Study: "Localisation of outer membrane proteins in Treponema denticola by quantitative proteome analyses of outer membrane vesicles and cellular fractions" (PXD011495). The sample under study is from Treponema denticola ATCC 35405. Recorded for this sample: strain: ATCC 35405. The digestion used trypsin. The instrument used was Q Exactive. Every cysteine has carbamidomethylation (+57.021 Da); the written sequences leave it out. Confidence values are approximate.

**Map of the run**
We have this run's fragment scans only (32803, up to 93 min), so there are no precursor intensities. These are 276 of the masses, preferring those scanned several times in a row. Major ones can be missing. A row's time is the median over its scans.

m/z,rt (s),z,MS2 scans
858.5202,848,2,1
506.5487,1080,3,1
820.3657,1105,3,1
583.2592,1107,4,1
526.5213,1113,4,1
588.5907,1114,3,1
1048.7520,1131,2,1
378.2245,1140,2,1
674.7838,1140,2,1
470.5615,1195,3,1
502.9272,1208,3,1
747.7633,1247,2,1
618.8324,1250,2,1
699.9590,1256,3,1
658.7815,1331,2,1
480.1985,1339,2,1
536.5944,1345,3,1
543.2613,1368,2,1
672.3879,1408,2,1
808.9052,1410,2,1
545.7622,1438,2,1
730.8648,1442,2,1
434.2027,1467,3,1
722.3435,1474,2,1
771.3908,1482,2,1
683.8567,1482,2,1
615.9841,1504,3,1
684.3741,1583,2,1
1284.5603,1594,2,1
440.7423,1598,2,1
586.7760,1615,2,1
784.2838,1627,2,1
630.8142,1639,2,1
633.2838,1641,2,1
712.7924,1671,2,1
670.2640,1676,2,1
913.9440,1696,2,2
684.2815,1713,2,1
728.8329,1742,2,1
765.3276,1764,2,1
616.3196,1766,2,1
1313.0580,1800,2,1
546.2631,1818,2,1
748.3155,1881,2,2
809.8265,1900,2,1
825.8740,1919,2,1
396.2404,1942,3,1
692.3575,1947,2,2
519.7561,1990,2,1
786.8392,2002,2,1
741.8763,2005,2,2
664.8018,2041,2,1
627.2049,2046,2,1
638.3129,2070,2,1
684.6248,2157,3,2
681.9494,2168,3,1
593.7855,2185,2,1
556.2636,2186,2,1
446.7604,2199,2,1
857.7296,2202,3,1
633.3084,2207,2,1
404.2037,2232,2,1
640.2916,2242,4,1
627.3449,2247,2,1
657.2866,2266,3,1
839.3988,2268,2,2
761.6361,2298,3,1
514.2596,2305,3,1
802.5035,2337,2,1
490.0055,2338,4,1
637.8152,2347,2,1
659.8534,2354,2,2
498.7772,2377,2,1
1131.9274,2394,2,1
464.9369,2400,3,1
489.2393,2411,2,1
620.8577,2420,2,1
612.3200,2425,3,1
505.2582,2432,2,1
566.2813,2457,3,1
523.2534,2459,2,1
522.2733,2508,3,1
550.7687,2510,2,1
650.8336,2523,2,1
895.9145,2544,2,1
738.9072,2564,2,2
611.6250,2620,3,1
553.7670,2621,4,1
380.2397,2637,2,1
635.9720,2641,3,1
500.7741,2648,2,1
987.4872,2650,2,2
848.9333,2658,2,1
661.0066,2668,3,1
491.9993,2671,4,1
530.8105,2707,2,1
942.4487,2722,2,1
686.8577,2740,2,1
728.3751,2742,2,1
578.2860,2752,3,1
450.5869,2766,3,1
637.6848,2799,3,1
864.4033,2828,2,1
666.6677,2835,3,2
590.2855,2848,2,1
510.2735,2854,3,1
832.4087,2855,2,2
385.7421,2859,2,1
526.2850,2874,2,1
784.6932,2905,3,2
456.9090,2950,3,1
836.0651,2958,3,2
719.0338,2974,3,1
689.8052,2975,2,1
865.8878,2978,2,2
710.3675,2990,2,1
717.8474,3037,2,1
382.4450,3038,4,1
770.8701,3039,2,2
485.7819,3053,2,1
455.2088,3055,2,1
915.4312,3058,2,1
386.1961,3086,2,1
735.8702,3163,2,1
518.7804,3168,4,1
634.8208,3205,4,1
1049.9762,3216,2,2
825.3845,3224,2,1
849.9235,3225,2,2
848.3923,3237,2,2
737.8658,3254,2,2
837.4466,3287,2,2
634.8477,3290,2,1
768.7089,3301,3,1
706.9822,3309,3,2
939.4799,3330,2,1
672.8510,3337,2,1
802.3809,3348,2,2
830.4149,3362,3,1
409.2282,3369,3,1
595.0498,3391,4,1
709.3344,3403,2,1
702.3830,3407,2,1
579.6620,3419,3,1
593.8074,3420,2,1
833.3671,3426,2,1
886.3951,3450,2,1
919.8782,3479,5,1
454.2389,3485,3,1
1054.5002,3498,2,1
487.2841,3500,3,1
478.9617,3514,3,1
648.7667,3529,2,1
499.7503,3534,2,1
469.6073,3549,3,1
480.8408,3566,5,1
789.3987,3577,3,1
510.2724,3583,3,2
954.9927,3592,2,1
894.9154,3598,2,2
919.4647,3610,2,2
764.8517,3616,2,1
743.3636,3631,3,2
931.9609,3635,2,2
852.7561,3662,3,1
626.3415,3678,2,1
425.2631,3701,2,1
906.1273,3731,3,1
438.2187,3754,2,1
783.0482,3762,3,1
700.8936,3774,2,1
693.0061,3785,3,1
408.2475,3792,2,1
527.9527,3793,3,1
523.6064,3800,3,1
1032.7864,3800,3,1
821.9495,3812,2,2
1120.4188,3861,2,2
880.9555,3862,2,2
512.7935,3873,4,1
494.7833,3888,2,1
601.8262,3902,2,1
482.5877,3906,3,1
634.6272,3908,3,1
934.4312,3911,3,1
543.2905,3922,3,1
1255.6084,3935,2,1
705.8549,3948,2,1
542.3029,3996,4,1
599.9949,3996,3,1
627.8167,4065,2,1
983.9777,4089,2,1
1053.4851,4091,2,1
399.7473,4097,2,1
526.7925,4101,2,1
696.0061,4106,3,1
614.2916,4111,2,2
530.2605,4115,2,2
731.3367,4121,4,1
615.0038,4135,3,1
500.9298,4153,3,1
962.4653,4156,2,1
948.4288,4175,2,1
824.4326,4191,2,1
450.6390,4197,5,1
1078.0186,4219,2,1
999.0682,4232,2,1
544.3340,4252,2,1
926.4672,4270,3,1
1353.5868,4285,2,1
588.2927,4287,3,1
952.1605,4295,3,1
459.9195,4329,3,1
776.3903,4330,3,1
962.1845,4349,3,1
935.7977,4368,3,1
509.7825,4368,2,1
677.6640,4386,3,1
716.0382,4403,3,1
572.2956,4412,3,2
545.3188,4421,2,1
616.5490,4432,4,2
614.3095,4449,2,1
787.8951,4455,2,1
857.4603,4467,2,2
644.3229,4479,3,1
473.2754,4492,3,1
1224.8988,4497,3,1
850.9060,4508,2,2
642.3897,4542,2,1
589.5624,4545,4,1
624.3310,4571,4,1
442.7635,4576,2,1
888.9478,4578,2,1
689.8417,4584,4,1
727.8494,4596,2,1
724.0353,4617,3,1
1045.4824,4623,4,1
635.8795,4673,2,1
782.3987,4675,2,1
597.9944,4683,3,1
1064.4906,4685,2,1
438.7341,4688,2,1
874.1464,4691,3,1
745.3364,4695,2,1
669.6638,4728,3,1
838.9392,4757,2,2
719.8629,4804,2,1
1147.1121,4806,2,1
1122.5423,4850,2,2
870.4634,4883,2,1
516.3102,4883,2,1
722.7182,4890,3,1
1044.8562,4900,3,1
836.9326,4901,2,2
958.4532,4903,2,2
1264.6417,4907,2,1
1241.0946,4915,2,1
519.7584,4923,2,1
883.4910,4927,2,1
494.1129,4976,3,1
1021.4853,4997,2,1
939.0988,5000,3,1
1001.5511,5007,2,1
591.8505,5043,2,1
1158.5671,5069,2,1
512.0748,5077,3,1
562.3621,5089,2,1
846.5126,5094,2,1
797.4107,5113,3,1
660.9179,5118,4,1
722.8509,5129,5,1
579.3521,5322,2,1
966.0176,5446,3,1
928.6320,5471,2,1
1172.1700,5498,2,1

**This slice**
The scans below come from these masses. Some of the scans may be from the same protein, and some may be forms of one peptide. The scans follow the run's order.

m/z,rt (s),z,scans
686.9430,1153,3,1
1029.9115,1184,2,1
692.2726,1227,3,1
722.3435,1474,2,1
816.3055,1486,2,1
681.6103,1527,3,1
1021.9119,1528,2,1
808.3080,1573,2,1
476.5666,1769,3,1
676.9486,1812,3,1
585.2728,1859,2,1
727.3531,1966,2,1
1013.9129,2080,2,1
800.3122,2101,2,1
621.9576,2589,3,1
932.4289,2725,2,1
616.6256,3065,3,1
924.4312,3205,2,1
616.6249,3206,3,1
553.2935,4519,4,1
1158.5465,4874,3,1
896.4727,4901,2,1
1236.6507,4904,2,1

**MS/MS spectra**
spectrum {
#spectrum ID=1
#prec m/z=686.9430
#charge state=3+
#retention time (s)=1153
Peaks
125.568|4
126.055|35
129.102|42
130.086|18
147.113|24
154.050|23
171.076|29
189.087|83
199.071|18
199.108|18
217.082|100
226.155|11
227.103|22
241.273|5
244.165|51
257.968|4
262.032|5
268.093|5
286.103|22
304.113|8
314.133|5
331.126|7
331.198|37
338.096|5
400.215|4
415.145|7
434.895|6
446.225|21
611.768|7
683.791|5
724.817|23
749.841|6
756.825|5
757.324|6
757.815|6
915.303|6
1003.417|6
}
Peak annotations: 147.113 y1 +K, 244.165 y2 +P, 331.198 y3 +S, 446.225 y4 +D, 217.082 b2 +SE, 304.113 b3 +S, 129.102 y1-H2O, 130.086 y1-NH3, 226.155 y2-H2O, 199.071 b2-H2O, 286.103 b3-H2O, 415.145 b4-H2O, 189.087 a2, 199.108 internal PE-CO, 227.103 internal PE, 314.133 internal PES, 331.126 internal SEN
Candidate sequences: {"SESENPESM[+15.9949]DSM[+15.9949]EKDSPK": 0.90}

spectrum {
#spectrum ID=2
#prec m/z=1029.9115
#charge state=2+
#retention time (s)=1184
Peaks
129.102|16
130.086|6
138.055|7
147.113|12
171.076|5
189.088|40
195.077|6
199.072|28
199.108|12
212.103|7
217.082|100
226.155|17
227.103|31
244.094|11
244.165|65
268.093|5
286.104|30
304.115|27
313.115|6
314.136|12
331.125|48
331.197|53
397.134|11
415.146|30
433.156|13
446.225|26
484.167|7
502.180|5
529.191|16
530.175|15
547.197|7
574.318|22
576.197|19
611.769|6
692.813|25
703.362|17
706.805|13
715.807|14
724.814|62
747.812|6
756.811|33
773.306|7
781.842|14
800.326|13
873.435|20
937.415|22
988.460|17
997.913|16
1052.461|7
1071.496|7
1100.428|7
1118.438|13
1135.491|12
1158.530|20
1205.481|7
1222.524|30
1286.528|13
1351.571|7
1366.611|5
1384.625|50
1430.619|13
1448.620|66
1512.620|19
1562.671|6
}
Same neutral mass as scan 1, in a different charge state. Shared peaks include scan 1's b2, b3, y1, y2, y3 and y4.
Peak annotations: 147.113 y1 +K, 244.165 y2 +P, 331.197 y3 +S, 446.225 y4 +D, 574.318 y5 +K, 703.362 y6 +E, 1052.461 y9 +DSM[+15.9949], 1286.528 y11 +SM[+15.9949], 1512.620 y13 +PE, 756.811 y13++, 217.082 b2 +SE, 304.115 b3 +S, 433.156 b4 +E, 547.197 b5 +N, 773.306 b7 +PE, 129.102 y1-H2O, 130.086 y1-NH3, 226.155 y2-H2O, 873.435 y8-CH4SO, 988.460 y9-CH4SO, 1135.491 y10-CH4SO, 1222.524 y11-CH4SO, 1351.571 y12-CH4SO, 1448.620 y13-CH4SO, 724.814 y13-CH4SO++, 747.812 y13-H2O++, 1562.671 y14-CH4SO, 199.072 b2-H2O, 286.104 b3-H2O, 415.146 b4-H2O, 529.191 b5-H2O, 530.175 b5-NH3, 189.088 a2, 997.913 precursor-CH4SO++, 199.108 internal PE-CO, 212.103 internal NP, 227.103 internal PE, 244.094 internal EN, 313.115 internal SEN-H2O, 314.136 internal PES, 331.125 internal SEN, 576.197 internal PESM[+15.9949]D
Candidate sequences: {"SESENPESM[+15.9949]DSM[+15.9949]EKDSPK": 0.99}

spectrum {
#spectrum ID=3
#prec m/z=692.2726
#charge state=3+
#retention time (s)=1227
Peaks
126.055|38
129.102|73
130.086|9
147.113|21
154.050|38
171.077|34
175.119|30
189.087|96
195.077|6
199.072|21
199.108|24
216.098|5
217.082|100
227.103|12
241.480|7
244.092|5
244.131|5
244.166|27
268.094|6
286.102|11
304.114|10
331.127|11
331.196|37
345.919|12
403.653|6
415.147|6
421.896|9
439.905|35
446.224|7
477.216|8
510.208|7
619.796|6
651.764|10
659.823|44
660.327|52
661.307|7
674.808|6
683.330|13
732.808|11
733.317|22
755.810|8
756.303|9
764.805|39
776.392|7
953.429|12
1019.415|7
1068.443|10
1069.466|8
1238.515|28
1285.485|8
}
Relative to scan 2, the neutral mass is about 15.99 Da heavier. The peaks in common include that scan's b2, b3, y1, y2, y3 and y4. Moved by the same mass, divided by the ion's charge: that scan's y9 to 1068.443, y13++ to 764.805.
Peak annotations: 147.113 y1 +K, 244.166 y2 +P, 331.196 y3 +S, 446.224 y4 +D, 953.429 y8, 477.216 y8++, 1068.443 y9 +D, 651.764 y11++ +SM[+15.9949], 764.805 y13++ +PE, 217.082 b2 +SE, 304.114 b3 +S, 129.102 y1-H2O, 130.086 y1-NH3, 1238.515 y11-CH4SO, 1285.485 y11-NH3, 732.808 y13-CH4SO++, 755.810 y13-H2O++, 756.303 y13-NH3++, 199.072 b2-H2O, 286.102 b3-H2O, 415.147 b4-H2O, 189.087 a2, 199.108 internal PE-CO, 216.098 internal EN-CO, 227.103 internal PE, 244.092 internal EN, 244.131 internal KD, 331.127 internal SEN
Candidate sequences: {"SESENPESM[+15.9949]DSM[+31.9898]EKDSPK": 0.85, "something else": 0.15}

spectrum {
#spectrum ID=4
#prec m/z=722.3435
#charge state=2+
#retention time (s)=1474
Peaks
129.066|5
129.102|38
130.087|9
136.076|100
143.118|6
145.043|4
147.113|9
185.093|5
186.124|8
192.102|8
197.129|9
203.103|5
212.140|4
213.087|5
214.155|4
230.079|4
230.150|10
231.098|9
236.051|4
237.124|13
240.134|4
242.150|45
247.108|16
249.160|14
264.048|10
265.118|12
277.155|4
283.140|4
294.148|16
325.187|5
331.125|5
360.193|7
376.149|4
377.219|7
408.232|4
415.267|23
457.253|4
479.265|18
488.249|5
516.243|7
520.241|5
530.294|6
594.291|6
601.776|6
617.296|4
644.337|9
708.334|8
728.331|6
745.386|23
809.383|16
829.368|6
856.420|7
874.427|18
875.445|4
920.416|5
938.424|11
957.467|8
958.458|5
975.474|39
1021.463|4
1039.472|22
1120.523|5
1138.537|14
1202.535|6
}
Peak annotations: 147.113 y1 +K, 294.148 y2 +M[+15.9949], 479.265 y4 +GK, 594.291 y5 +D, 708.334 y6 +N, 809.383 y7 +T, 938.424 y8 +E, 1039.472 y9 +T, 520.241 y9++, 1202.535 y10 +Y, 601.776 y10++, 129.066 b2 +AG, 242.150 b3 +L, 129.102 y1-H2O, 130.087 y1-NH3, 230.150 y2-CH4SO, 415.267 y4-CH4SO, 530.294 y5-CH4SO, 644.337 y6-CH4SO, 745.386 y7-CH4SO, 874.427 y8-CH4SO, 920.416 y8-H2O, 975.474 y9-CH4SO, 1021.463 y9-H2O, 1138.537 y10-CH4SO, 488.249 b5-H2O, 617.296 b6-H2O, 214.155 a3, 186.124 internal GK, 203.103 internal TE-CO, 213.087 internal TE-H2O, 230.079 internal ND, 231.098 internal TE, 237.124 internal YT-CO, 247.108 internal YT-H2O, 249.160 internal LY-CO, 265.118 internal YT, 277.155 internal LY, 331.125 internal TND, 136.076 imm(Y)
Candidate sequences: {"AGLYTETNDGKM[+15.9949]K": 0.99}

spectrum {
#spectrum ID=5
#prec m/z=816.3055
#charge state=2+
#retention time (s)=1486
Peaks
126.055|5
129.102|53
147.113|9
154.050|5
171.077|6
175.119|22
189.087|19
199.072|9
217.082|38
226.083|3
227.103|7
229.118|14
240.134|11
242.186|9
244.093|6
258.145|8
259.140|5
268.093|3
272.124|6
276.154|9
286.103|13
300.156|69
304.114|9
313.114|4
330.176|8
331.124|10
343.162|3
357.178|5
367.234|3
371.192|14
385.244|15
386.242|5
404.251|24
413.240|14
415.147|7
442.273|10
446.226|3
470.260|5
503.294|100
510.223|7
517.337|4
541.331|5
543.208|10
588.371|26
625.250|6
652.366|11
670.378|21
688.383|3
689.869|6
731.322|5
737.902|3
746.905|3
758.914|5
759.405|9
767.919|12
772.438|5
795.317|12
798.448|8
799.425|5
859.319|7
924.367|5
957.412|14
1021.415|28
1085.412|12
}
Relative to scan 1, the neutral mass is about 427.21 Da lighter. The peaks in common include that scan's b2, b3 and y1.
Peak annotations: 147.113 y1 +K, 276.154 y2 +E, 510.223 y4 +SM[+15.9949], 625.250 y5 +D, 859.319 y7 +SM[+15.9949], 1085.412 y9 +PE, 543.208 y9++, 217.082 b2 +SE, 304.114 b3 +S, 129.102 y1-H2O, 258.145 y2-H2O, 446.226 y4-CH4SO, 795.317 y7-CH4SO, 924.367 y8-CH4SO, 1021.415 y9-CH4SO, 199.072 b2-H2O, 286.103 b3-H2O, 415.147 b4-H2O, 189.087 a2, 313.114 internal SEN-H2O, 331.124 internal SEN
Candidate sequences: {"SESENPESM[+15.9949]DSM[+15.9949]EK": 0.99}

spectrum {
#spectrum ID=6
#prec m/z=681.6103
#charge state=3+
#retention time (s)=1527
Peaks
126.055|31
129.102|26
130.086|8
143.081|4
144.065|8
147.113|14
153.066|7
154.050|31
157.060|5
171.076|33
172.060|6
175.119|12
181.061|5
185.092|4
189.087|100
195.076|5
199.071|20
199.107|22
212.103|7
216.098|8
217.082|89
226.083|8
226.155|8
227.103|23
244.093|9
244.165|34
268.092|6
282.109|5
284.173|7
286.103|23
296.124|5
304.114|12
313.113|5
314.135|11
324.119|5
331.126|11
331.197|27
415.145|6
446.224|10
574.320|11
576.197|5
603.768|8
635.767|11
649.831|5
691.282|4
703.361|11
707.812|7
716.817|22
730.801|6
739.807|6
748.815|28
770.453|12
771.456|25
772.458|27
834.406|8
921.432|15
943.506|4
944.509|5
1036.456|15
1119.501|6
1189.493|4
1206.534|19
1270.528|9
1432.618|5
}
Against scan 1, this peptide measures about 16.00 Da lighter. The peaks in common include that scan's b2, b3, y1, y2, y3 and y4.
Peak annotations: 147.113 y1 +K, 244.165 y2 +P, 331.197 y3 +S, 446.224 y4 +D, 574.320 y5 +K, 703.361 y6 +E, 834.406 y7 +M, 921.432 y8 +S, 1036.456 y9 +D, 1270.528 y11 +SM[+15.9949], 635.767 y11++, 748.815 y13++ +PE, 217.082 b2 +SE, 304.114 b3 +S, 129.102 y1-H2O, 130.086 y1-NH3, 226.155 y2-H2O, 1119.501 y10-CH4SO, 1206.534 y11-CH4SO, 603.768 y11-CH4SO++, 691.282 y12-H2O++, 1432.618 y13-CH4SO, 716.817 y13-CH4SO++, 739.807 y13-H2O++, 199.071 b2-H2O, 286.103 b3-H2O, 415.145 b4-H2O, 189.087 a2, 185.092 internal SP, 199.107 internal PE-CO, 212.103 internal NP, 216.098 internal EN-CO, 226.083 internal EN-H2O, 227.103 internal PE, 244.093 internal EN, 296.124 internal PES-H2O, 313.113 internal SEN-H2O, 314.135 internal PES, 331.126 internal SEN, 576.197 internal PESM[+15.9949]D
Candidate sequences: {"SESENPESM[+15.9949]DSMEKDSPK": 0.99}

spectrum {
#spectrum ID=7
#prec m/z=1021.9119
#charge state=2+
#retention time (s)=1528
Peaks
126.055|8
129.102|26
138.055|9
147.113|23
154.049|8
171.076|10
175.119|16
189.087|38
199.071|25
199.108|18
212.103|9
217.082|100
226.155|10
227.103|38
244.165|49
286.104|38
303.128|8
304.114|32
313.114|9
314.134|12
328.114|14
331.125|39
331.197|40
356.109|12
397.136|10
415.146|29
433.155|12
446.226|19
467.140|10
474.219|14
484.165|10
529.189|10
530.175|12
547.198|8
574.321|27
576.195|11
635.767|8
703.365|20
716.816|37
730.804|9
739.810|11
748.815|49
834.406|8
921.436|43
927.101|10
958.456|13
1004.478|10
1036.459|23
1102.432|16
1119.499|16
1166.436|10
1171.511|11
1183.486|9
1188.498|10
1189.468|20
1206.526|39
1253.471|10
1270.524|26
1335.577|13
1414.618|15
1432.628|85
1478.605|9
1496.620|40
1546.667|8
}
Same neutral mass as scan 6, at another charge and at about the same time. Recurring here: that scan's y5, y6, y7, y8, y9, y11, y11++ and y13++.
Peak annotations: 147.113 y1 +K, 244.165 y2 +P, 331.197 y3 +S, 446.226 y4 +D, 574.321 y5 +K, 703.365 y6 +E, 834.406 y7 +M, 921.436 y8 +S, 1036.459 y9 +D, 1183.486 y10 +M[+15.9949], 1270.524 y11 +S, 635.767 y11++, 1496.620 y13 +PE, 748.815 y13++, 217.082 b2 +SE, 304.114 b3 +S, 433.155 b4 +E, 547.198 b5 +N, 129.102 y1-H2O, 226.155 y2-H2O, 1119.499 y10-CH4SO, 1206.526 y11-CH4SO, 1335.577 y12-CH4SO, 1432.628 y13-CH4SO, 1478.605 y13-H2O, 716.816 y13-CH4SO++, 739.810 y13-H2O++, 1546.667 y14-CH4SO, 199.071 b2-H2O, 286.104 b3-H2O, 415.146 b4-H2O, 529.189 b5-H2O, 530.175 b5-NH3, 189.087 a2, 199.108 internal PE-CO, 212.103 internal NP, 227.103 internal PE, 313.114 internal SEN-H2O, 314.134 internal PES, 331.125 internal SEN, 576.195 internal PESM[+15.9949]D
Candidate sequences: {"SESENPESM[+15.9949]DSMEKDSPK": 0.99}

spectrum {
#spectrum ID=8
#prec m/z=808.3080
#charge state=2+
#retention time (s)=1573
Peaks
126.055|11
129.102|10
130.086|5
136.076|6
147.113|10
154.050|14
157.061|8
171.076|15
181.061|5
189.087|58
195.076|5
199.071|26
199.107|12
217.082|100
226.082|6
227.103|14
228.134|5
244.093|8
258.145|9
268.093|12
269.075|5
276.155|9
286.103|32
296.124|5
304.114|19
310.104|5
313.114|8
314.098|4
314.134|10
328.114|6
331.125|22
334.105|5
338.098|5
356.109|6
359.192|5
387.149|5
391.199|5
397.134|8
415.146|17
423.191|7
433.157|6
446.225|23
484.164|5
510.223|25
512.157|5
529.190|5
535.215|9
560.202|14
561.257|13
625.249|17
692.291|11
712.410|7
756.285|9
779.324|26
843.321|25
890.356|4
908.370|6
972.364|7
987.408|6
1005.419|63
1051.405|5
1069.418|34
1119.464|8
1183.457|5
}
Compared with scan 5, the neutral mass is about 16.00 Da lighter. Recurring here: that scan's b2, b3, y1, y2, y4 and y5. Shifted by that mass, divided by the ion's charge: that scan's y7 to 843.321, y9 to 1069.418, y9++ to 535.215.
Peak annotations: 147.113 y1 +K, 276.155 y2 +E, 423.191 y3 +M[+15.9949], 510.223 y4 +S, 625.249 y5 +D, 756.285 y6 +M, 843.321 y7 +S, 972.364 y8 +E, 1069.418 y9 +P, 535.215 y9++, 1183.457 y10 +N, 217.082 b2 +SE, 304.114 b3 +S, 433.157 b4 +E, 129.102 y1-H2O, 130.086 y1-NH3, 258.145 y2-H2O, 359.192 y3-CH4SO, 446.225 y4-CH4SO, 692.291 y6-CH4SO, 779.324 y7-CH4SO, 908.370 y8-CH4SO, 1005.419 y9-CH4SO, 1051.405 y9-H2O, 1119.464 y10-CH4SO, 199.071 b2-H2O, 286.103 b3-H2O, 415.146 b4-H2O, 529.190 b5-H2O, 189.087 a2, 199.107 internal PE-CO, 226.082 internal EN-H2O, 227.103 internal PE, 244.093 internal EN, 296.124 internal PES-H2O, 313.114 internal SEN-H2O, 314.134 internal PES, 331.125 internal SEN, 334.105 internal SMD, 560.202 internal PESMD
Candidate sequences: {"SESENPESMDSM[+15.9949]EK": 0.99}

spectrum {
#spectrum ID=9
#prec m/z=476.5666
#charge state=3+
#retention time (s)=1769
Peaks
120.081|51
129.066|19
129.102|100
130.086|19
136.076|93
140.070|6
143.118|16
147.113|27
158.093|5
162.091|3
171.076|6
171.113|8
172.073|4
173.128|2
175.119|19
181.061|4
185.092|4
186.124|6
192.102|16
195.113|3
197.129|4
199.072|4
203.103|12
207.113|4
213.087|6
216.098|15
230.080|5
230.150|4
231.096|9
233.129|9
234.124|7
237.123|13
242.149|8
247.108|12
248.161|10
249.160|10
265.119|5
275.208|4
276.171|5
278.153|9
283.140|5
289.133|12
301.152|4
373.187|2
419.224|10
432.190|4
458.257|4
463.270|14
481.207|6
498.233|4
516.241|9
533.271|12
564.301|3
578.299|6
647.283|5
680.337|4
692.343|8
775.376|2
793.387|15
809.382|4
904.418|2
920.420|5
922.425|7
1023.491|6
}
Against scan 4, the neutral mass is about 15.99 Da lighter. Recurring here: that scan's b2, b3 and y1. Moved by the same mass: scan 4's y2 to 278.153, y4 to 463.270, y5 to 578.299, y6 to 692.343, y7 to 793.387.
Peak annotations: 147.113 y1 +K, 278.153 y2 +M, 463.270 y4 +GK, 578.299 y5 +D, 692.343 y6 +N, 793.387 y7 +T, 922.425 y8 +E, 129.066 b2 +AG, 242.149 b3 +L, 129.102 y1-H2O, 130.086 y1-NH3, 195.113 y3-NH3++, 775.376 y7-H2O, 904.418 y8-H2O, 301.152 internal DGK, 432.190 internal DGKM, 136.076 imm(Y)
Candidate sequences: {"AGLYTETNDGKMK": 0.99}

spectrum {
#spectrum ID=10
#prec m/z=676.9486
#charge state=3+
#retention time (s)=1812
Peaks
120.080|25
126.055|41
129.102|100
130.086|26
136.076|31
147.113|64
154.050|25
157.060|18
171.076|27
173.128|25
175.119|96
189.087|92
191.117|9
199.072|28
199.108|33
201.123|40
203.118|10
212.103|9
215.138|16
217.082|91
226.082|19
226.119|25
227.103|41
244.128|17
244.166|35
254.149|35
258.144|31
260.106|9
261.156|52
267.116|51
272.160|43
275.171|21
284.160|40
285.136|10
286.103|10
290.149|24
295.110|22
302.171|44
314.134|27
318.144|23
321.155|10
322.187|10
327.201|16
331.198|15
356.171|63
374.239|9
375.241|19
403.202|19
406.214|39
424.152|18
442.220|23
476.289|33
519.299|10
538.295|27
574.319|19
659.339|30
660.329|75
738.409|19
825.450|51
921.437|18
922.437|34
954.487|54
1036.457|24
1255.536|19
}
Peak annotations: 147.113 y1 +K, 244.166 y2 +P, 331.198 y3 +S, 574.319 y5 +KD, 921.437 y8 +SME, 1036.457 y9 +D, 217.082 b2 +SE, 129.102 y1-H2O, 130.086 y1-NH3, 199.072 b2-H2O, 286.103 b3-H2O, 189.087 a2, 314.134 internal PES, 922.437 y8 isotope
Candidate sequences: {"SESENPESMDSMEKDSPK with an M+2 precursor": 0.90}

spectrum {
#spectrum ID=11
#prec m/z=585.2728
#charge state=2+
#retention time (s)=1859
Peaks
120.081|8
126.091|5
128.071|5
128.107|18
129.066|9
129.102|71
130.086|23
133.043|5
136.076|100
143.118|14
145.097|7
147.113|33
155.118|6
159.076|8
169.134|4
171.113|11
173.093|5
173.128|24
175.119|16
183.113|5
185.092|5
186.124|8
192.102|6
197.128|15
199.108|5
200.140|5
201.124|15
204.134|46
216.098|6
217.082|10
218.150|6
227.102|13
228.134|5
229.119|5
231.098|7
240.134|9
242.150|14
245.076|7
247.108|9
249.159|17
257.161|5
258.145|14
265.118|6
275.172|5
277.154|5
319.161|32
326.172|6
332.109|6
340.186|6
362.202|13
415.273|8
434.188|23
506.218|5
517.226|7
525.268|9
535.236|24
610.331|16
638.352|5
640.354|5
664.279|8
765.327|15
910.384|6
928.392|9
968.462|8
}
Compared with scan 9, this peptide measures about 258.15 Da lighter. The peaks in common include scan 9's b2, b3 and y1. Shifted by that mass: scan 9's y6 to 434.188 (y4 here), y7 to 535.236 (y5 here), y8 to 664.279 (y6 here).
Peak annotations: 147.113 y1 +K, 204.134 y2 +G, 319.161 y3 +D, 434.188 y4 +N[+0.9840], 535.236 y5 +T, 664.279 y6 +E, 765.327 y7 +T, 928.392 y8 +Y, 129.066 b2 +AG, 242.150 b3 +L, 129.102 y1-H2O, 130.086 y1-NH3, 186.124 y2-H2O, 517.226 y5-H2O, 910.384 y8-H2O, 143.118 internal GL-CO, 171.113 internal GL, 217.082 internal TN[+0.9840], 231.098 internal TE, 247.108 internal YT-H2O, 249.159 internal LY-CO, 265.118 internal YT, 277.154 internal LY, 332.109 internal TN[+0.9840]D, 136.076 imm(Y)
Candidate sequences: {"AGLYTETN[+0.9840]DGK": 0.90}

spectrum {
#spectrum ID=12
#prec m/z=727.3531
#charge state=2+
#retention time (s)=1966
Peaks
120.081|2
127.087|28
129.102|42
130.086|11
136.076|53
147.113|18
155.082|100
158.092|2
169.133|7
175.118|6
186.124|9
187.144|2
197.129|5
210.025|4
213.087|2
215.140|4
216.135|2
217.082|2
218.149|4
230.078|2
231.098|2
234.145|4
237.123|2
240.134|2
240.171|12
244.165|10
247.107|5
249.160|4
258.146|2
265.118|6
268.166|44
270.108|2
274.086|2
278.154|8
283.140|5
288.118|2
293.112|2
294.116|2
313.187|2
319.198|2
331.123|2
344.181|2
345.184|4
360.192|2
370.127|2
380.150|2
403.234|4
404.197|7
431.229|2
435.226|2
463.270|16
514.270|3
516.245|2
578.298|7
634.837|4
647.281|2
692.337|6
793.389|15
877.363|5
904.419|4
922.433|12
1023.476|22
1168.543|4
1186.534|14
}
Compared with scan 9, this peptide measures about 26.01 Da heavier. Shared peaks include that scan's y1, y2, y4, y5, y6, y7 and y8. Moved by the same mass: that scan's b2 to 155.082, b3 to 268.166.
Peak annotations: 147.113 y1 +K, 278.154 y2 +M, 463.270 y4 +GK, 578.298 y5 +D, 692.337 y6 +N, 793.389 y7 +T, 922.433 y8 +E, 1023.476 y9 +T, 1186.534 y10 +Y, 155.082 b2 +[+26.0157]-AG, 268.166 b3 +L, 431.229 b4 +Y, 129.102 y1-H2O, 130.086 y1-NH3, 904.419 y8-H2O, 1168.543 y10-H2O, 514.270 b5-H2O, 127.087 a2, 240.171 a3, 403.234 a4, 186.124 internal GK, 213.087 internal TE-H2O, 230.078 internal ND, 231.098 internal TE, 237.123 internal YT-CO, 247.107 internal YT-H2O, 265.118 internal YT, 331.123 internal TND, 435.226 internal GLYT, 136.076 imm(Y)
Candidate sequences: {"[+26.0157]-AGLYTETNDGKMK": 0.85, "something else": 0.15}

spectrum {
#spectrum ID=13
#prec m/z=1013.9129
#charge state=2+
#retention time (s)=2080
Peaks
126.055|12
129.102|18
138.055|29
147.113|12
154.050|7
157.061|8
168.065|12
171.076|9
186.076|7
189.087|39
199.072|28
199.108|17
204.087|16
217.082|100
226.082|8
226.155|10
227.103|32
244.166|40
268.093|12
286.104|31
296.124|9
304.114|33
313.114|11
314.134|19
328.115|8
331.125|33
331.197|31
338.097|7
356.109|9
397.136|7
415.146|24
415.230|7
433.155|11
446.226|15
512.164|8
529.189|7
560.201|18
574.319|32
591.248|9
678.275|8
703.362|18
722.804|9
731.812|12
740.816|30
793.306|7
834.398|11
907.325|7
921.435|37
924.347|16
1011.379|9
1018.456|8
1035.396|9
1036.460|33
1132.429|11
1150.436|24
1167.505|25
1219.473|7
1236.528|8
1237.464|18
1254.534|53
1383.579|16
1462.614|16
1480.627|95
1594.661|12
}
Against scan 6, the neutral mass is about 16.00 Da lighter. The peaks in common include that scan's y2, y3, y4, y5, y6, y7, y8 and y9. Moved by the same mass, divided by the ion's charge: that scan's y11 to 1254.534, y13++ to 740.816.
Peak annotations: 147.113 y1 +K, 244.166 y2 +P, 331.197 y3 +S, 446.226 y4 +D, 574.319 y5 +K, 703.362 y6 +E, 834.398 y7 +M, 921.435 y8 +S, 1036.460 y9 +D, 1167.505 y10 +M, 1254.534 y11 +S, 1383.579 y12 +E, 1480.627 y13 +P, 740.816 y13++, 1594.661 y14 +N, 217.082 b2 +SE, 304.114 b3 +S, 433.155 b4 +E, 129.102 y1-H2O, 226.155 y2-H2O, 1018.456 y9-H2O, 1236.528 y11-H2O, 1462.614 y13-H2O, 731.812 y13-H2O++, 199.072 b2-H2O, 286.104 b3-H2O, 415.146 b4-H2O, 529.189 b5-H2O, 189.087 a2, 199.108 internal PE-CO, 227.103 internal PE, 296.124 internal PES-H2O, 313.114 internal SEN-H2O, 314.134 internal PES, 331.125 internal SEN, 560.201 internal PESMD
Candidate sequences: {"SESENPESMDSMEKDSPK": 0.99}

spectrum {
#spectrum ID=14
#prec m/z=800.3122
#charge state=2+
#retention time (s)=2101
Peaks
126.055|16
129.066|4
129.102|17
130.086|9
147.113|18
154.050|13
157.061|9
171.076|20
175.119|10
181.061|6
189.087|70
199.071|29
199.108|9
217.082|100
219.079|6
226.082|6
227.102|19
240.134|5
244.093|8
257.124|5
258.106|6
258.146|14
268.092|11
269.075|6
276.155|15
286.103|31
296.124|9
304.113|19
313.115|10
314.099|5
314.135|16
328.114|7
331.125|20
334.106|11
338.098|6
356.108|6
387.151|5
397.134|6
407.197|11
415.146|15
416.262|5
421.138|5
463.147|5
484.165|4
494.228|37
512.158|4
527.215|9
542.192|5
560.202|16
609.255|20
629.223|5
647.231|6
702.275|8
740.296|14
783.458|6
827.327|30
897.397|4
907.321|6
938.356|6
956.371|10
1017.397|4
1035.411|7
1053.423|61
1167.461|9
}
Relative to scan 8, the neutral mass is about 15.99 Da lighter. The peaks in common include scan 8's b2, b3, y1 and y2. Moved by the same mass: that scan's y3 to 407.197, y4 to 494.228, y5 to 609.255, y6 to 740.296, y7 to 827.327.
Peak annotations: 147.113 y1 +K, 276.155 y2 +E, 407.197 y3 +M, 494.228 y4 +S, 609.255 y5 +D, 740.296 y6 +M, 827.327 y7 +S, 956.371 y8 +E, 1053.423 y9 +P, 527.215 y9++, 1167.461 y10 +N, 217.082 b2 +SE, 304.113 b3 +S, 129.102 y1-H2O, 130.086 y1-NH3, 258.146 y2-H2O, 938.356 y8-H2O, 1035.411 y9-H2O, 199.071 b2-H2O, 286.103 b3-H2O, 415.146 b4-H2O, 189.087 a2, 199.108 internal PE-CO, 219.079 internal SM, 226.082 internal EN-H2O, 227.102 internal PE, 244.093 internal EN, 296.124 internal PES-H2O, 313.115 internal SEN-H2O, 314.135 internal PES, 331.125 internal SEN, 334.106 internal SMD, 421.138 internal SMDS, 463.147 internal ESMD, 560.202 internal PESMD, 647.231 internal PESMDS
Candidate sequences: {"SESENPESMDSMEK": 0.99}

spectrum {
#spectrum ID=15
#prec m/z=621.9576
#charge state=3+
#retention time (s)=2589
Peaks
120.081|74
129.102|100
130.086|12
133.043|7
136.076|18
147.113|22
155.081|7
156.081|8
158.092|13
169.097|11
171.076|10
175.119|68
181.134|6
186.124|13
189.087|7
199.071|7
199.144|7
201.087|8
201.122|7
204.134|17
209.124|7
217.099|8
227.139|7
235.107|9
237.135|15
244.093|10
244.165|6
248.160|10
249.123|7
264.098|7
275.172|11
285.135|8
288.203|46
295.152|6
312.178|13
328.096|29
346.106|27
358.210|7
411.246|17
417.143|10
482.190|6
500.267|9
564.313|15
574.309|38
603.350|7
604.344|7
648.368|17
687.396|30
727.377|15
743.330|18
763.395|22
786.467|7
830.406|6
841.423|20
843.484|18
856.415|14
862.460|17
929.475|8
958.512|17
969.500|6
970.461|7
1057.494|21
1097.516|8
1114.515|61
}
Peak annotations: 175.119 y1 +R, 312.178 y2 +H, 411.246 y3 +V, 574.309 y4 +Y, 687.396 y5 +I, 786.467 y6 +V, 843.484 y7 +G, 958.512 y8 +D, 158.092 y1-NH3, 295.152 y2-NH3, 199.071 b2-H2O, 346.106 b3-H2O, 417.143 b4-H2O, 189.087 a2, 136.076 imm(Y)
Candidate sequences: {"ESM[+15.9949]AEVNEDGVIYVHR": 0.99}

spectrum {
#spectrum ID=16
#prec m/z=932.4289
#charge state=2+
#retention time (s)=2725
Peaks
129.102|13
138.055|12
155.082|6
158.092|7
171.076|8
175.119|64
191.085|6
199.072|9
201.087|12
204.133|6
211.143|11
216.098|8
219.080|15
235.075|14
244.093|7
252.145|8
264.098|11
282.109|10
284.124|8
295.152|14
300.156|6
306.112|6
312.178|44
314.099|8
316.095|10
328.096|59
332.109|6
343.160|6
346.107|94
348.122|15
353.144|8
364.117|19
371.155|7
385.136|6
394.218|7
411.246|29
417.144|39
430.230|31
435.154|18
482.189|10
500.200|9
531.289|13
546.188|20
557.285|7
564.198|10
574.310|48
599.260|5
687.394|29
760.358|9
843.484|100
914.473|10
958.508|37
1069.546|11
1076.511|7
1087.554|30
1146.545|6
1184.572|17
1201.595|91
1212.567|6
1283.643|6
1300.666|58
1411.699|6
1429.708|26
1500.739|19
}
The same neutral mass as scan 15, at another charge, but 2 min later. Recurring here: that scan's y1, y2, y3, y4, y5, y7 and y8.
Peak annotations: 175.119 y1 +R, 312.178 y2 +H, 411.246 y3 +V, 574.310 y4 +Y, 687.394 y5 +I, 843.484 y7 +GV, 958.508 y8 +D, 1087.554 y9 +E, 1201.595 y10 +N, 1300.666 y11 +V, 1429.708 y12 +E, 1500.739 y13 +A, 364.117 b3 +ESM[+15.9949], 435.154 b4 +A, 564.198 b5 +E, 158.092 y1-NH3, 295.152 y2-NH3, 394.218 y3-NH3, 557.285 y4-NH3, 1069.546 y9-H2O, 1184.572 y10-NH3, 1283.643 y11-NH3, 1411.699 y12-H2O, 199.072 b2-H2O, 346.107 b3-H2O, 371.155 b4-CH4SO, 417.144 b4-H2O, 500.200 b5-CH4SO, 546.188 b5-H2O, 191.085 internal M[+15.9949]A-CO, 201.087 internal AE, 216.098 internal NE-CO, 219.080 internal M[+15.9949]A, 235.075 internal SM[+15.9949], 244.093 internal NE, 300.156 internal AEV, 306.112 internal SM[+15.9949]A, 343.160 internal EVN, 348.122 internal M[+15.9949]AE
Candidate sequences: {"ESM[+15.9949]AEVNEDGVIYVHR": 0.99}

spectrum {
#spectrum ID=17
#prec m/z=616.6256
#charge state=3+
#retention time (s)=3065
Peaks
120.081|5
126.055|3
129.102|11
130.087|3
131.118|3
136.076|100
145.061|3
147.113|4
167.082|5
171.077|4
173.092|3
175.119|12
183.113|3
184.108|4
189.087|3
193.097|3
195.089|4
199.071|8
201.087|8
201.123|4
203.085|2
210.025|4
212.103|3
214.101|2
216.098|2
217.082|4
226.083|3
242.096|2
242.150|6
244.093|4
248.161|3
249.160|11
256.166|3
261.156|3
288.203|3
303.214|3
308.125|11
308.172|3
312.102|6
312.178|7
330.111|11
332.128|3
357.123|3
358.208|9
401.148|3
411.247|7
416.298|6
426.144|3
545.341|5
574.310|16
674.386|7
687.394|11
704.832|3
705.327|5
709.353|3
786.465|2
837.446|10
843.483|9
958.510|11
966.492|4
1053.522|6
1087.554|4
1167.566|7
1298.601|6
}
Against scan 16, the neutral mass is about 15.99 Da lighter. Shared peaks include scan 16's y1, y2, y3, y4, y5, y7, y8 and y9.
Peak annotations: 175.119 y1 +R, 312.178 y2 +H, 411.247 y3 +V, 574.310 y4 +Y, 687.394 y5 +I, 786.465 y6 +V, 843.483 y7 +G, 958.510 y8 +D, 1087.554 y9 +E, 217.082 b2 +ES, 199.071 b2-H2O, 330.111 b3-H2O, 401.148 b4-H2O, 189.087 a2, 173.092 internal AE-CO, 201.087 internal AE, 203.085 internal MA, 216.098 internal NE-CO, 226.083 internal NE-H2O, 244.093 internal NE, 332.128 internal MAE, 136.076 imm(Y)
Candidate sequences: {"ESMAEVNEDGVIYVHR": 0.99}

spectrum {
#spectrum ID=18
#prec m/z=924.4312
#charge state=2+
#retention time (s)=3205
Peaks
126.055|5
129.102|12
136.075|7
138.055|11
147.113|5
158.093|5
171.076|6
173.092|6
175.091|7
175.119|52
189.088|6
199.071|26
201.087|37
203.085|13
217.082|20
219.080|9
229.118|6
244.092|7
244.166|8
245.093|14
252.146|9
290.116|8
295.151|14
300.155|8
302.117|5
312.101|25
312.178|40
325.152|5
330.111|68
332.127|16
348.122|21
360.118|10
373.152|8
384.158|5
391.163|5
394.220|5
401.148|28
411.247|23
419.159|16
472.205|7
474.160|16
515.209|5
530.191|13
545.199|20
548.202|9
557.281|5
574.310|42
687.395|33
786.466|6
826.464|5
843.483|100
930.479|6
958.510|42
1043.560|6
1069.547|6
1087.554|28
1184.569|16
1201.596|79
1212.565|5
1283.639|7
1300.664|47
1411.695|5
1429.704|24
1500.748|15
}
The same neutral mass as scan 17, at another charge, but 2 min later. The peaks in common include scan 17's y2, y3, y4, y5, y6, y7, y8 and y9.
Peak annotations: 175.119 y1 +R, 312.178 y2 +H, 411.247 y3 +V, 574.310 y4 +Y, 687.395 y5 +I, 786.466 y6 +V, 843.483 y7 +G, 958.510 y8 +D, 1087.554 y9 +E, 1201.596 y10 +N, 1300.664 y11 +V, 1429.704 y12 +E, 1500.748 y13 +A, 217.082 b2 +ES, 348.122 b3 +M, 419.159 b4 +A, 548.202 b5 +E, 158.093 y1-NH3, 295.151 y2-NH3, 394.220 y3-NH3, 557.281 y4-NH3, 826.464 y7-NH3, 1069.547 y9-H2O, 1184.569 y10-NH3, 1283.639 y11-NH3, 1411.695 y12-H2O, 199.071 b2-H2O, 330.111 b3-H2O, 401.148 b4-H2O, 530.191 b5-H2O, 189.088 a2, 391.163 a4, 173.092 internal AE-CO, 175.091 internal MA-CO, 201.087 internal AE, 203.085 internal MA, 219.080 internal SM, 229.118 internal EV, 244.092 internal NE, 290.116 internal SMA, 300.155 internal AEV, 332.127 internal MAE, 472.205 internal EVNE, 136.075 imm(Y)
Candidate sequences: {"ESMAEVNEDGVIYVHR": 0.99}

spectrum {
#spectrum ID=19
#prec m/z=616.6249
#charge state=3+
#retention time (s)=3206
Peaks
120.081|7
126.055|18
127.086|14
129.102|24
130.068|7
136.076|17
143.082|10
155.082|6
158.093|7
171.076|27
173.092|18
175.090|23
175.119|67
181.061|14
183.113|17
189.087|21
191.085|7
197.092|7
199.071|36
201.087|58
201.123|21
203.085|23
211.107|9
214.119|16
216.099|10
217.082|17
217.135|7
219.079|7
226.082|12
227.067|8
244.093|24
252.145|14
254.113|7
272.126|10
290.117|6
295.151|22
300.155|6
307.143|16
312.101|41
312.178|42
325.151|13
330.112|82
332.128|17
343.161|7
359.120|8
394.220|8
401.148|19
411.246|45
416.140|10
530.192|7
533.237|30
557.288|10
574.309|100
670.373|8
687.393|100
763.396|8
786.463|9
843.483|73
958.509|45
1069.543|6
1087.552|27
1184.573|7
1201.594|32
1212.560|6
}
Same precursor as scan 17, but 2 min later. The peaks in common include scan 17's y2, y3, y4, y5, y6, y7, y8 and y9.
Peak annotations: 175.119 y1 +R, 312.178 y2 +H, 411.246 y3 +V, 574.309 y4 +Y, 687.393 y5 +I, 786.463 y6 +V, 843.483 y7 +G, 958.509 y8 +D, 1087.552 y9 +E, 1201.594 y10 +N, 217.082 b2 +ES, 158.093 y1-NH3, 295.151 y2-NH3, 394.220 y3-NH3, 557.288 y4-NH3, 670.373 y5-NH3, 1069.543 y9-H2O, 1184.573 y10-NH3, 199.071 b2-H2O, 330.112 b3-H2O, 401.148 b4-H2O, 530.192 b5-H2O, 189.087 a2, 173.092 internal AE-CO, 175.090 internal MA-CO, 191.085 internal SM-CO, 201.087 internal AE, 203.085 internal MA, 214.119 internal VN, 216.099 internal NE-CO, 219.079 internal SM, 226.082 internal NE-H2O, 244.093 internal NE, 272.126 internal DGV, 290.117 internal SMA, 300.155 internal AEV, 325.151 internal EVN-H2O, 332.128 internal MAE, 343.161 internal EVN, 359.120 internal NED, 416.140 internal NEDG, 136.076 imm(Y)
Candidate sequences: {"ESMAEVNEDGVIYVHR": 0.99}

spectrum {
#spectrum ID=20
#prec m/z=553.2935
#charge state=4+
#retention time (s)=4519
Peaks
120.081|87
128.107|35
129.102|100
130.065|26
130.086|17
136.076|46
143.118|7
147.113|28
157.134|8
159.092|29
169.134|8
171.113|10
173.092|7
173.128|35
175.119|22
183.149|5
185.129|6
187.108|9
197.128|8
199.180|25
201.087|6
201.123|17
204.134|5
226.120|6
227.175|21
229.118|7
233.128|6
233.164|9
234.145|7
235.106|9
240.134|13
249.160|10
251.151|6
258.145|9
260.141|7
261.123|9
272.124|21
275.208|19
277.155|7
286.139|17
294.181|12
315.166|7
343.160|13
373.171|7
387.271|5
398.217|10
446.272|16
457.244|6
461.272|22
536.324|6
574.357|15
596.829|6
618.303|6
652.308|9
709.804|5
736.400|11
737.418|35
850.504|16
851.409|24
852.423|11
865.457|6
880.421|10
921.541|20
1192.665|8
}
Peak annotations: 147.113 y1 +K, 275.208 y2 +K, 461.272 y4 +GE, 574.357 y5 +L, 737.418 y6 +Y, 850.504 y7 +I, 921.541 y8 +A, 1192.665 y11 +GDV, 596.829 y11++, 398.217 y11+++, 260.141 b2 +MK, 618.303 b5 +WTA, 129.102 y1-H2O, 130.086 y1-NH3, 240.134 internal SLG-H2O, 258.145 internal SLG, 272.124 internal AEA, 286.139 internal LGD, 315.166 internal GEK, 343.160 internal GDVA, 373.171 internal TAEA, 136.076 imm(Y), 159.092 imm(W)
Candidate sequences: {"MKWTAEASLGDVAIYLGEKK": 0.99}

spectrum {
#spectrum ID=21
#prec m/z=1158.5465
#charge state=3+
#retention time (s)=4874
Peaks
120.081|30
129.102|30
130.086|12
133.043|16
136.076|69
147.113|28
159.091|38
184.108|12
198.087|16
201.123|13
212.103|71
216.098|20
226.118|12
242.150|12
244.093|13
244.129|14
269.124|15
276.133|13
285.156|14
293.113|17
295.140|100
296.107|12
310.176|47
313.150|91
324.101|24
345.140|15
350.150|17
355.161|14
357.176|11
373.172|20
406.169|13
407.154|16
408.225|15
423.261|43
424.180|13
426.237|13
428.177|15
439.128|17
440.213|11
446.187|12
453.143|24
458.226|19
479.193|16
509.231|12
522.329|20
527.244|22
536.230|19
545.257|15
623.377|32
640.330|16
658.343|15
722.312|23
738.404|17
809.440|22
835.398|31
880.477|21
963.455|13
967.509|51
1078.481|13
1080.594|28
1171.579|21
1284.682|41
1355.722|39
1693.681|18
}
Peak annotations: 147.113 y1 +K, 310.176 y2 +Y, 423.261 y3 +L, 522.329 y4 +V, 623.377 y5 +T, 738.404 y6 +D, 809.440 y7 +A, 880.477 y8 +A, 967.509 y9 +S, 1080.594 y10 +I, 1284.682 y12 +GF, 1355.722 y13 +A, 244.129 b2 +DK, 373.172 b3 +E, 536.230 b4 +Y, 722.312 b5 +W, 835.398 b6 +I, 963.455 b7 +Q, 1078.481 b8 +D, 1693.681 b12, 129.102 y1-H2O, 130.086 y1-NH3, 226.118 b2-H2O, 355.161 b3-H2O, 184.108 internal PN-CO, 198.087 internal NT-H2O, 201.123 internal IS, 212.103 internal PN, 216.098 internal NT, 242.150 internal IQ, 244.093 internal QD, 276.133 internal AGF, 293.113 internal EY, 295.140 internal PNT-H2O, 296.107 internal YC-CO, 313.150 internal PNT, 324.101 internal YC, 345.140 internal SAAD, 350.150 internal YW, 357.176 internal IQD, 407.154 internal QDY, 426.237 internal PNTI, 439.128 internal DYC, 453.143 internal CYE, 479.193 internal EYW, 120.081 imm(F), 133.043 imm(C(cam)), 136.076 imm(Y), 159.091 imm(W)
Candidate sequences: {"DKEYWIQDYCYEPNTIAGFISAADTVLYK": 0.99}

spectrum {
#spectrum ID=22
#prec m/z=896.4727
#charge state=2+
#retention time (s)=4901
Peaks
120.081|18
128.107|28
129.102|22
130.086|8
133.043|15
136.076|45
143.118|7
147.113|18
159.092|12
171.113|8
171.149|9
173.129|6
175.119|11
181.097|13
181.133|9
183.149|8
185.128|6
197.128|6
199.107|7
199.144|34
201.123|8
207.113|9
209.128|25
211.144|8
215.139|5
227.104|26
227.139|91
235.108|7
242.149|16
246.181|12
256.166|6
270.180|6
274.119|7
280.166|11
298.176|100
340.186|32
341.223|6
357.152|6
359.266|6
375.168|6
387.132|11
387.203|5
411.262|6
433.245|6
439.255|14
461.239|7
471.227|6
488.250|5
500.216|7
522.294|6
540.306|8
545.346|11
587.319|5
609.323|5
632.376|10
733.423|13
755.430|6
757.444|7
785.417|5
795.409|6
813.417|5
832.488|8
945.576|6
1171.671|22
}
Peak annotations: 147.113 y1 +K, 246.181 y2 +V, 359.266 y3 +I, 545.346 y4 +W, 632.376 y5 +S, 733.423 y6 +T, 832.488 y7 +V, 945.576 y8 +L, 1171.671 y10 +PE, 227.139 b2 +[+42.0106]-IA, 298.176 b3 +A, 461.239 b4 +Y, 129.102 y1-H2O, 130.086 y1-NH3, 209.128 b2-H2O, 280.166 b3-H2O, 128.107 a1, 199.144 a2, 270.180 a3, 433.245 a4, 173.129 internal VT-CO, 199.107 internal PE-CO, 201.123 internal VT, 207.113 internal AY-CO, 227.104 internal PE, 235.108 internal AY, 274.119 internal SW, 340.186 internal PEL, 375.168 internal TSW, 387.132 internal CPE, 387.203 internal SWI, 439.255 internal PELV, 488.250 internal TSWI, 500.216 internal CPEL, 540.306 internal PELVT, 133.043 imm(C(cam)), 136.076 imm(Y), 159.092 imm(W)
Candidate sequences: {"[+42.0106]-IAAYCPELVTSWIVK": 0.85, "something else": 0.15}

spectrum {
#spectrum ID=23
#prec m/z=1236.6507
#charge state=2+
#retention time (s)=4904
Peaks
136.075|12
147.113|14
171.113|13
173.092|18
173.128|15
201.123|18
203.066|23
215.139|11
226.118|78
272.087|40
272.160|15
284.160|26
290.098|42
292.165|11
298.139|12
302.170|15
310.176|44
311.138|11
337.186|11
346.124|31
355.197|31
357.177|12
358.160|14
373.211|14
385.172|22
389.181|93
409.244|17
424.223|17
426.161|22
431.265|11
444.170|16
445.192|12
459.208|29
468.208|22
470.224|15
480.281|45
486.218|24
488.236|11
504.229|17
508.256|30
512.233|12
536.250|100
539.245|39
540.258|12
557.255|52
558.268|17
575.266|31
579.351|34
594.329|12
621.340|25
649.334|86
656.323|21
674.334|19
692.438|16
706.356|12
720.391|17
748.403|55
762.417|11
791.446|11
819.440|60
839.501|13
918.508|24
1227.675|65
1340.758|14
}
Peak annotations: 147.113 y1 +K, 310.176 y2 +Y, 409.244 y3 +V, 480.281 y4 +A, 579.351 y5 +V, 692.438 y6 +I, 839.501 y7 +F, 1227.675 y10 +PQY, 1340.758 y11 +I, 203.066 b2 +SD, 290.098 b3 +S, 504.229 b5 +LT, 575.266 b6 +A, 674.334 b7 +V, 292.165 y2-H2O, 272.087 b3-H2O, 385.172 b4-H2O, 486.218 b5-H2O, 557.255 b6-H2O, 656.323 b7-H2O, 272.160 internal TAV, 284.160 internal SLT-H2O, 302.170 internal SLT, 346.124 internal TDE, 358.160 internal DEI, 373.211 internal SLTA, 389.181 internal PQY, 424.223 internal YFI, 431.265 internal FIVA, 445.192 internal VTDE, 459.208 internal TDEI, 536.250 internal PQYF, 649.334 internal PQYFI, 748.403 internal PQYFIV, 136.075 imm(Y)
Candidate sequences: {"SDSLTAVTDEIIPQYFIVAVYK": 0.99}

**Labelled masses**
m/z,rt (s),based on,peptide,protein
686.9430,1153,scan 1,SESENPESM[+15.9949]DSM[+15.9949]EKDSPK,Lipoprotein (Q73JM7)
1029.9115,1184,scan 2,SESENPESM[+15.9949]DSM[+15.9949]EKDSPK,Lipoprotein (Q73JM7)
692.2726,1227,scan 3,SESENPESM[+15.9949]DSM[+31.9898]EKDSPK,Lipoprotein (Q73JM7)
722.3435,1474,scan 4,AGLYTETNDGKM[+15.9949]K,Lipoprotein (Q73JM7)
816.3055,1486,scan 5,SESENPESM[+15.9949]DSM[+15.9949]EK,Lipoprotein (Q73JM7)
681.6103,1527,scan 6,SESENPESM[+15.9949]DSMEKDSPK,Lipoprotein (Q73JM7)
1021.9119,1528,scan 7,SESENPESM[+15.9949]DSMEKDSPK,Lipoprotein (Q73JM7)
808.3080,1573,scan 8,SESENPESMDSM[+15.9949]EK,Lipoprotein (Q73JM7)
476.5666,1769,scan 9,AGLYTETNDGKMK,Lipoprotein (Q73JM7)
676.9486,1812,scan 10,SESENPESMDSMEKDSPK with an M+2 precursor,Lipoprotein (Q73JM7)
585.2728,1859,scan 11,AGLYTETN[+0.9840]DGK,Lipoprotein (Q73JM7)
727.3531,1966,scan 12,[+26.0157]-AGLYTETNDGKMK,Lipoprotein (Q73JM7)
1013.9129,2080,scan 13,SESENPESMDSMEKDSPK,Lipoprotein (Q73JM7)
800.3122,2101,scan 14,SESENPESMDSMEK,Lipoprotein (Q73JM7)
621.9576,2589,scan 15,ESM[+15.9949]AEVNEDGVIYVHR,Lipoprotein (Q73JM7)
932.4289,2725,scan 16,ESM[+15.9949]AEVNEDGVIYVHR,Lipoprotein (Q73JM7)
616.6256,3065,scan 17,ESMAEVNEDGVIYVHR,Lipoprotein (Q73JM7)
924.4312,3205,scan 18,ESMAEVNEDGVIYVHR,Lipoprotein (Q73JM7)
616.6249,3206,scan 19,ESMAEVNEDGVIYVHR,Lipoprotein (Q73JM7)
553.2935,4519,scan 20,MKWTAEASLGDVAIYLGEKK,Lipoprotein (Q73JM7)
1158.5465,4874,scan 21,DKEYWIQDYCYEPNTIAGFISAADTVLYK,Lipoprotein (Q73JM7)
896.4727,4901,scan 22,[+42.0106]-IAAYCPELVTSWIVK,Lipoprotein (Q73JM7)
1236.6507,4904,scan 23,SDSLTAVTDEIIPQYFIVAVYK,Lipoprotein (Q73JM7)

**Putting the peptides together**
- Scans 1, 2, 3, 4, 5, 6, 7, 8, 9, 10, 11, 12, 13, 14, 15, 16, 17, 18, 19, 20, 21, 22 and 23: 9 peptides of Lipoprotein (TDE_2390, Q73JM7). These scans cover residues 32-96, 115-165 and 178-192 of its 347 residues.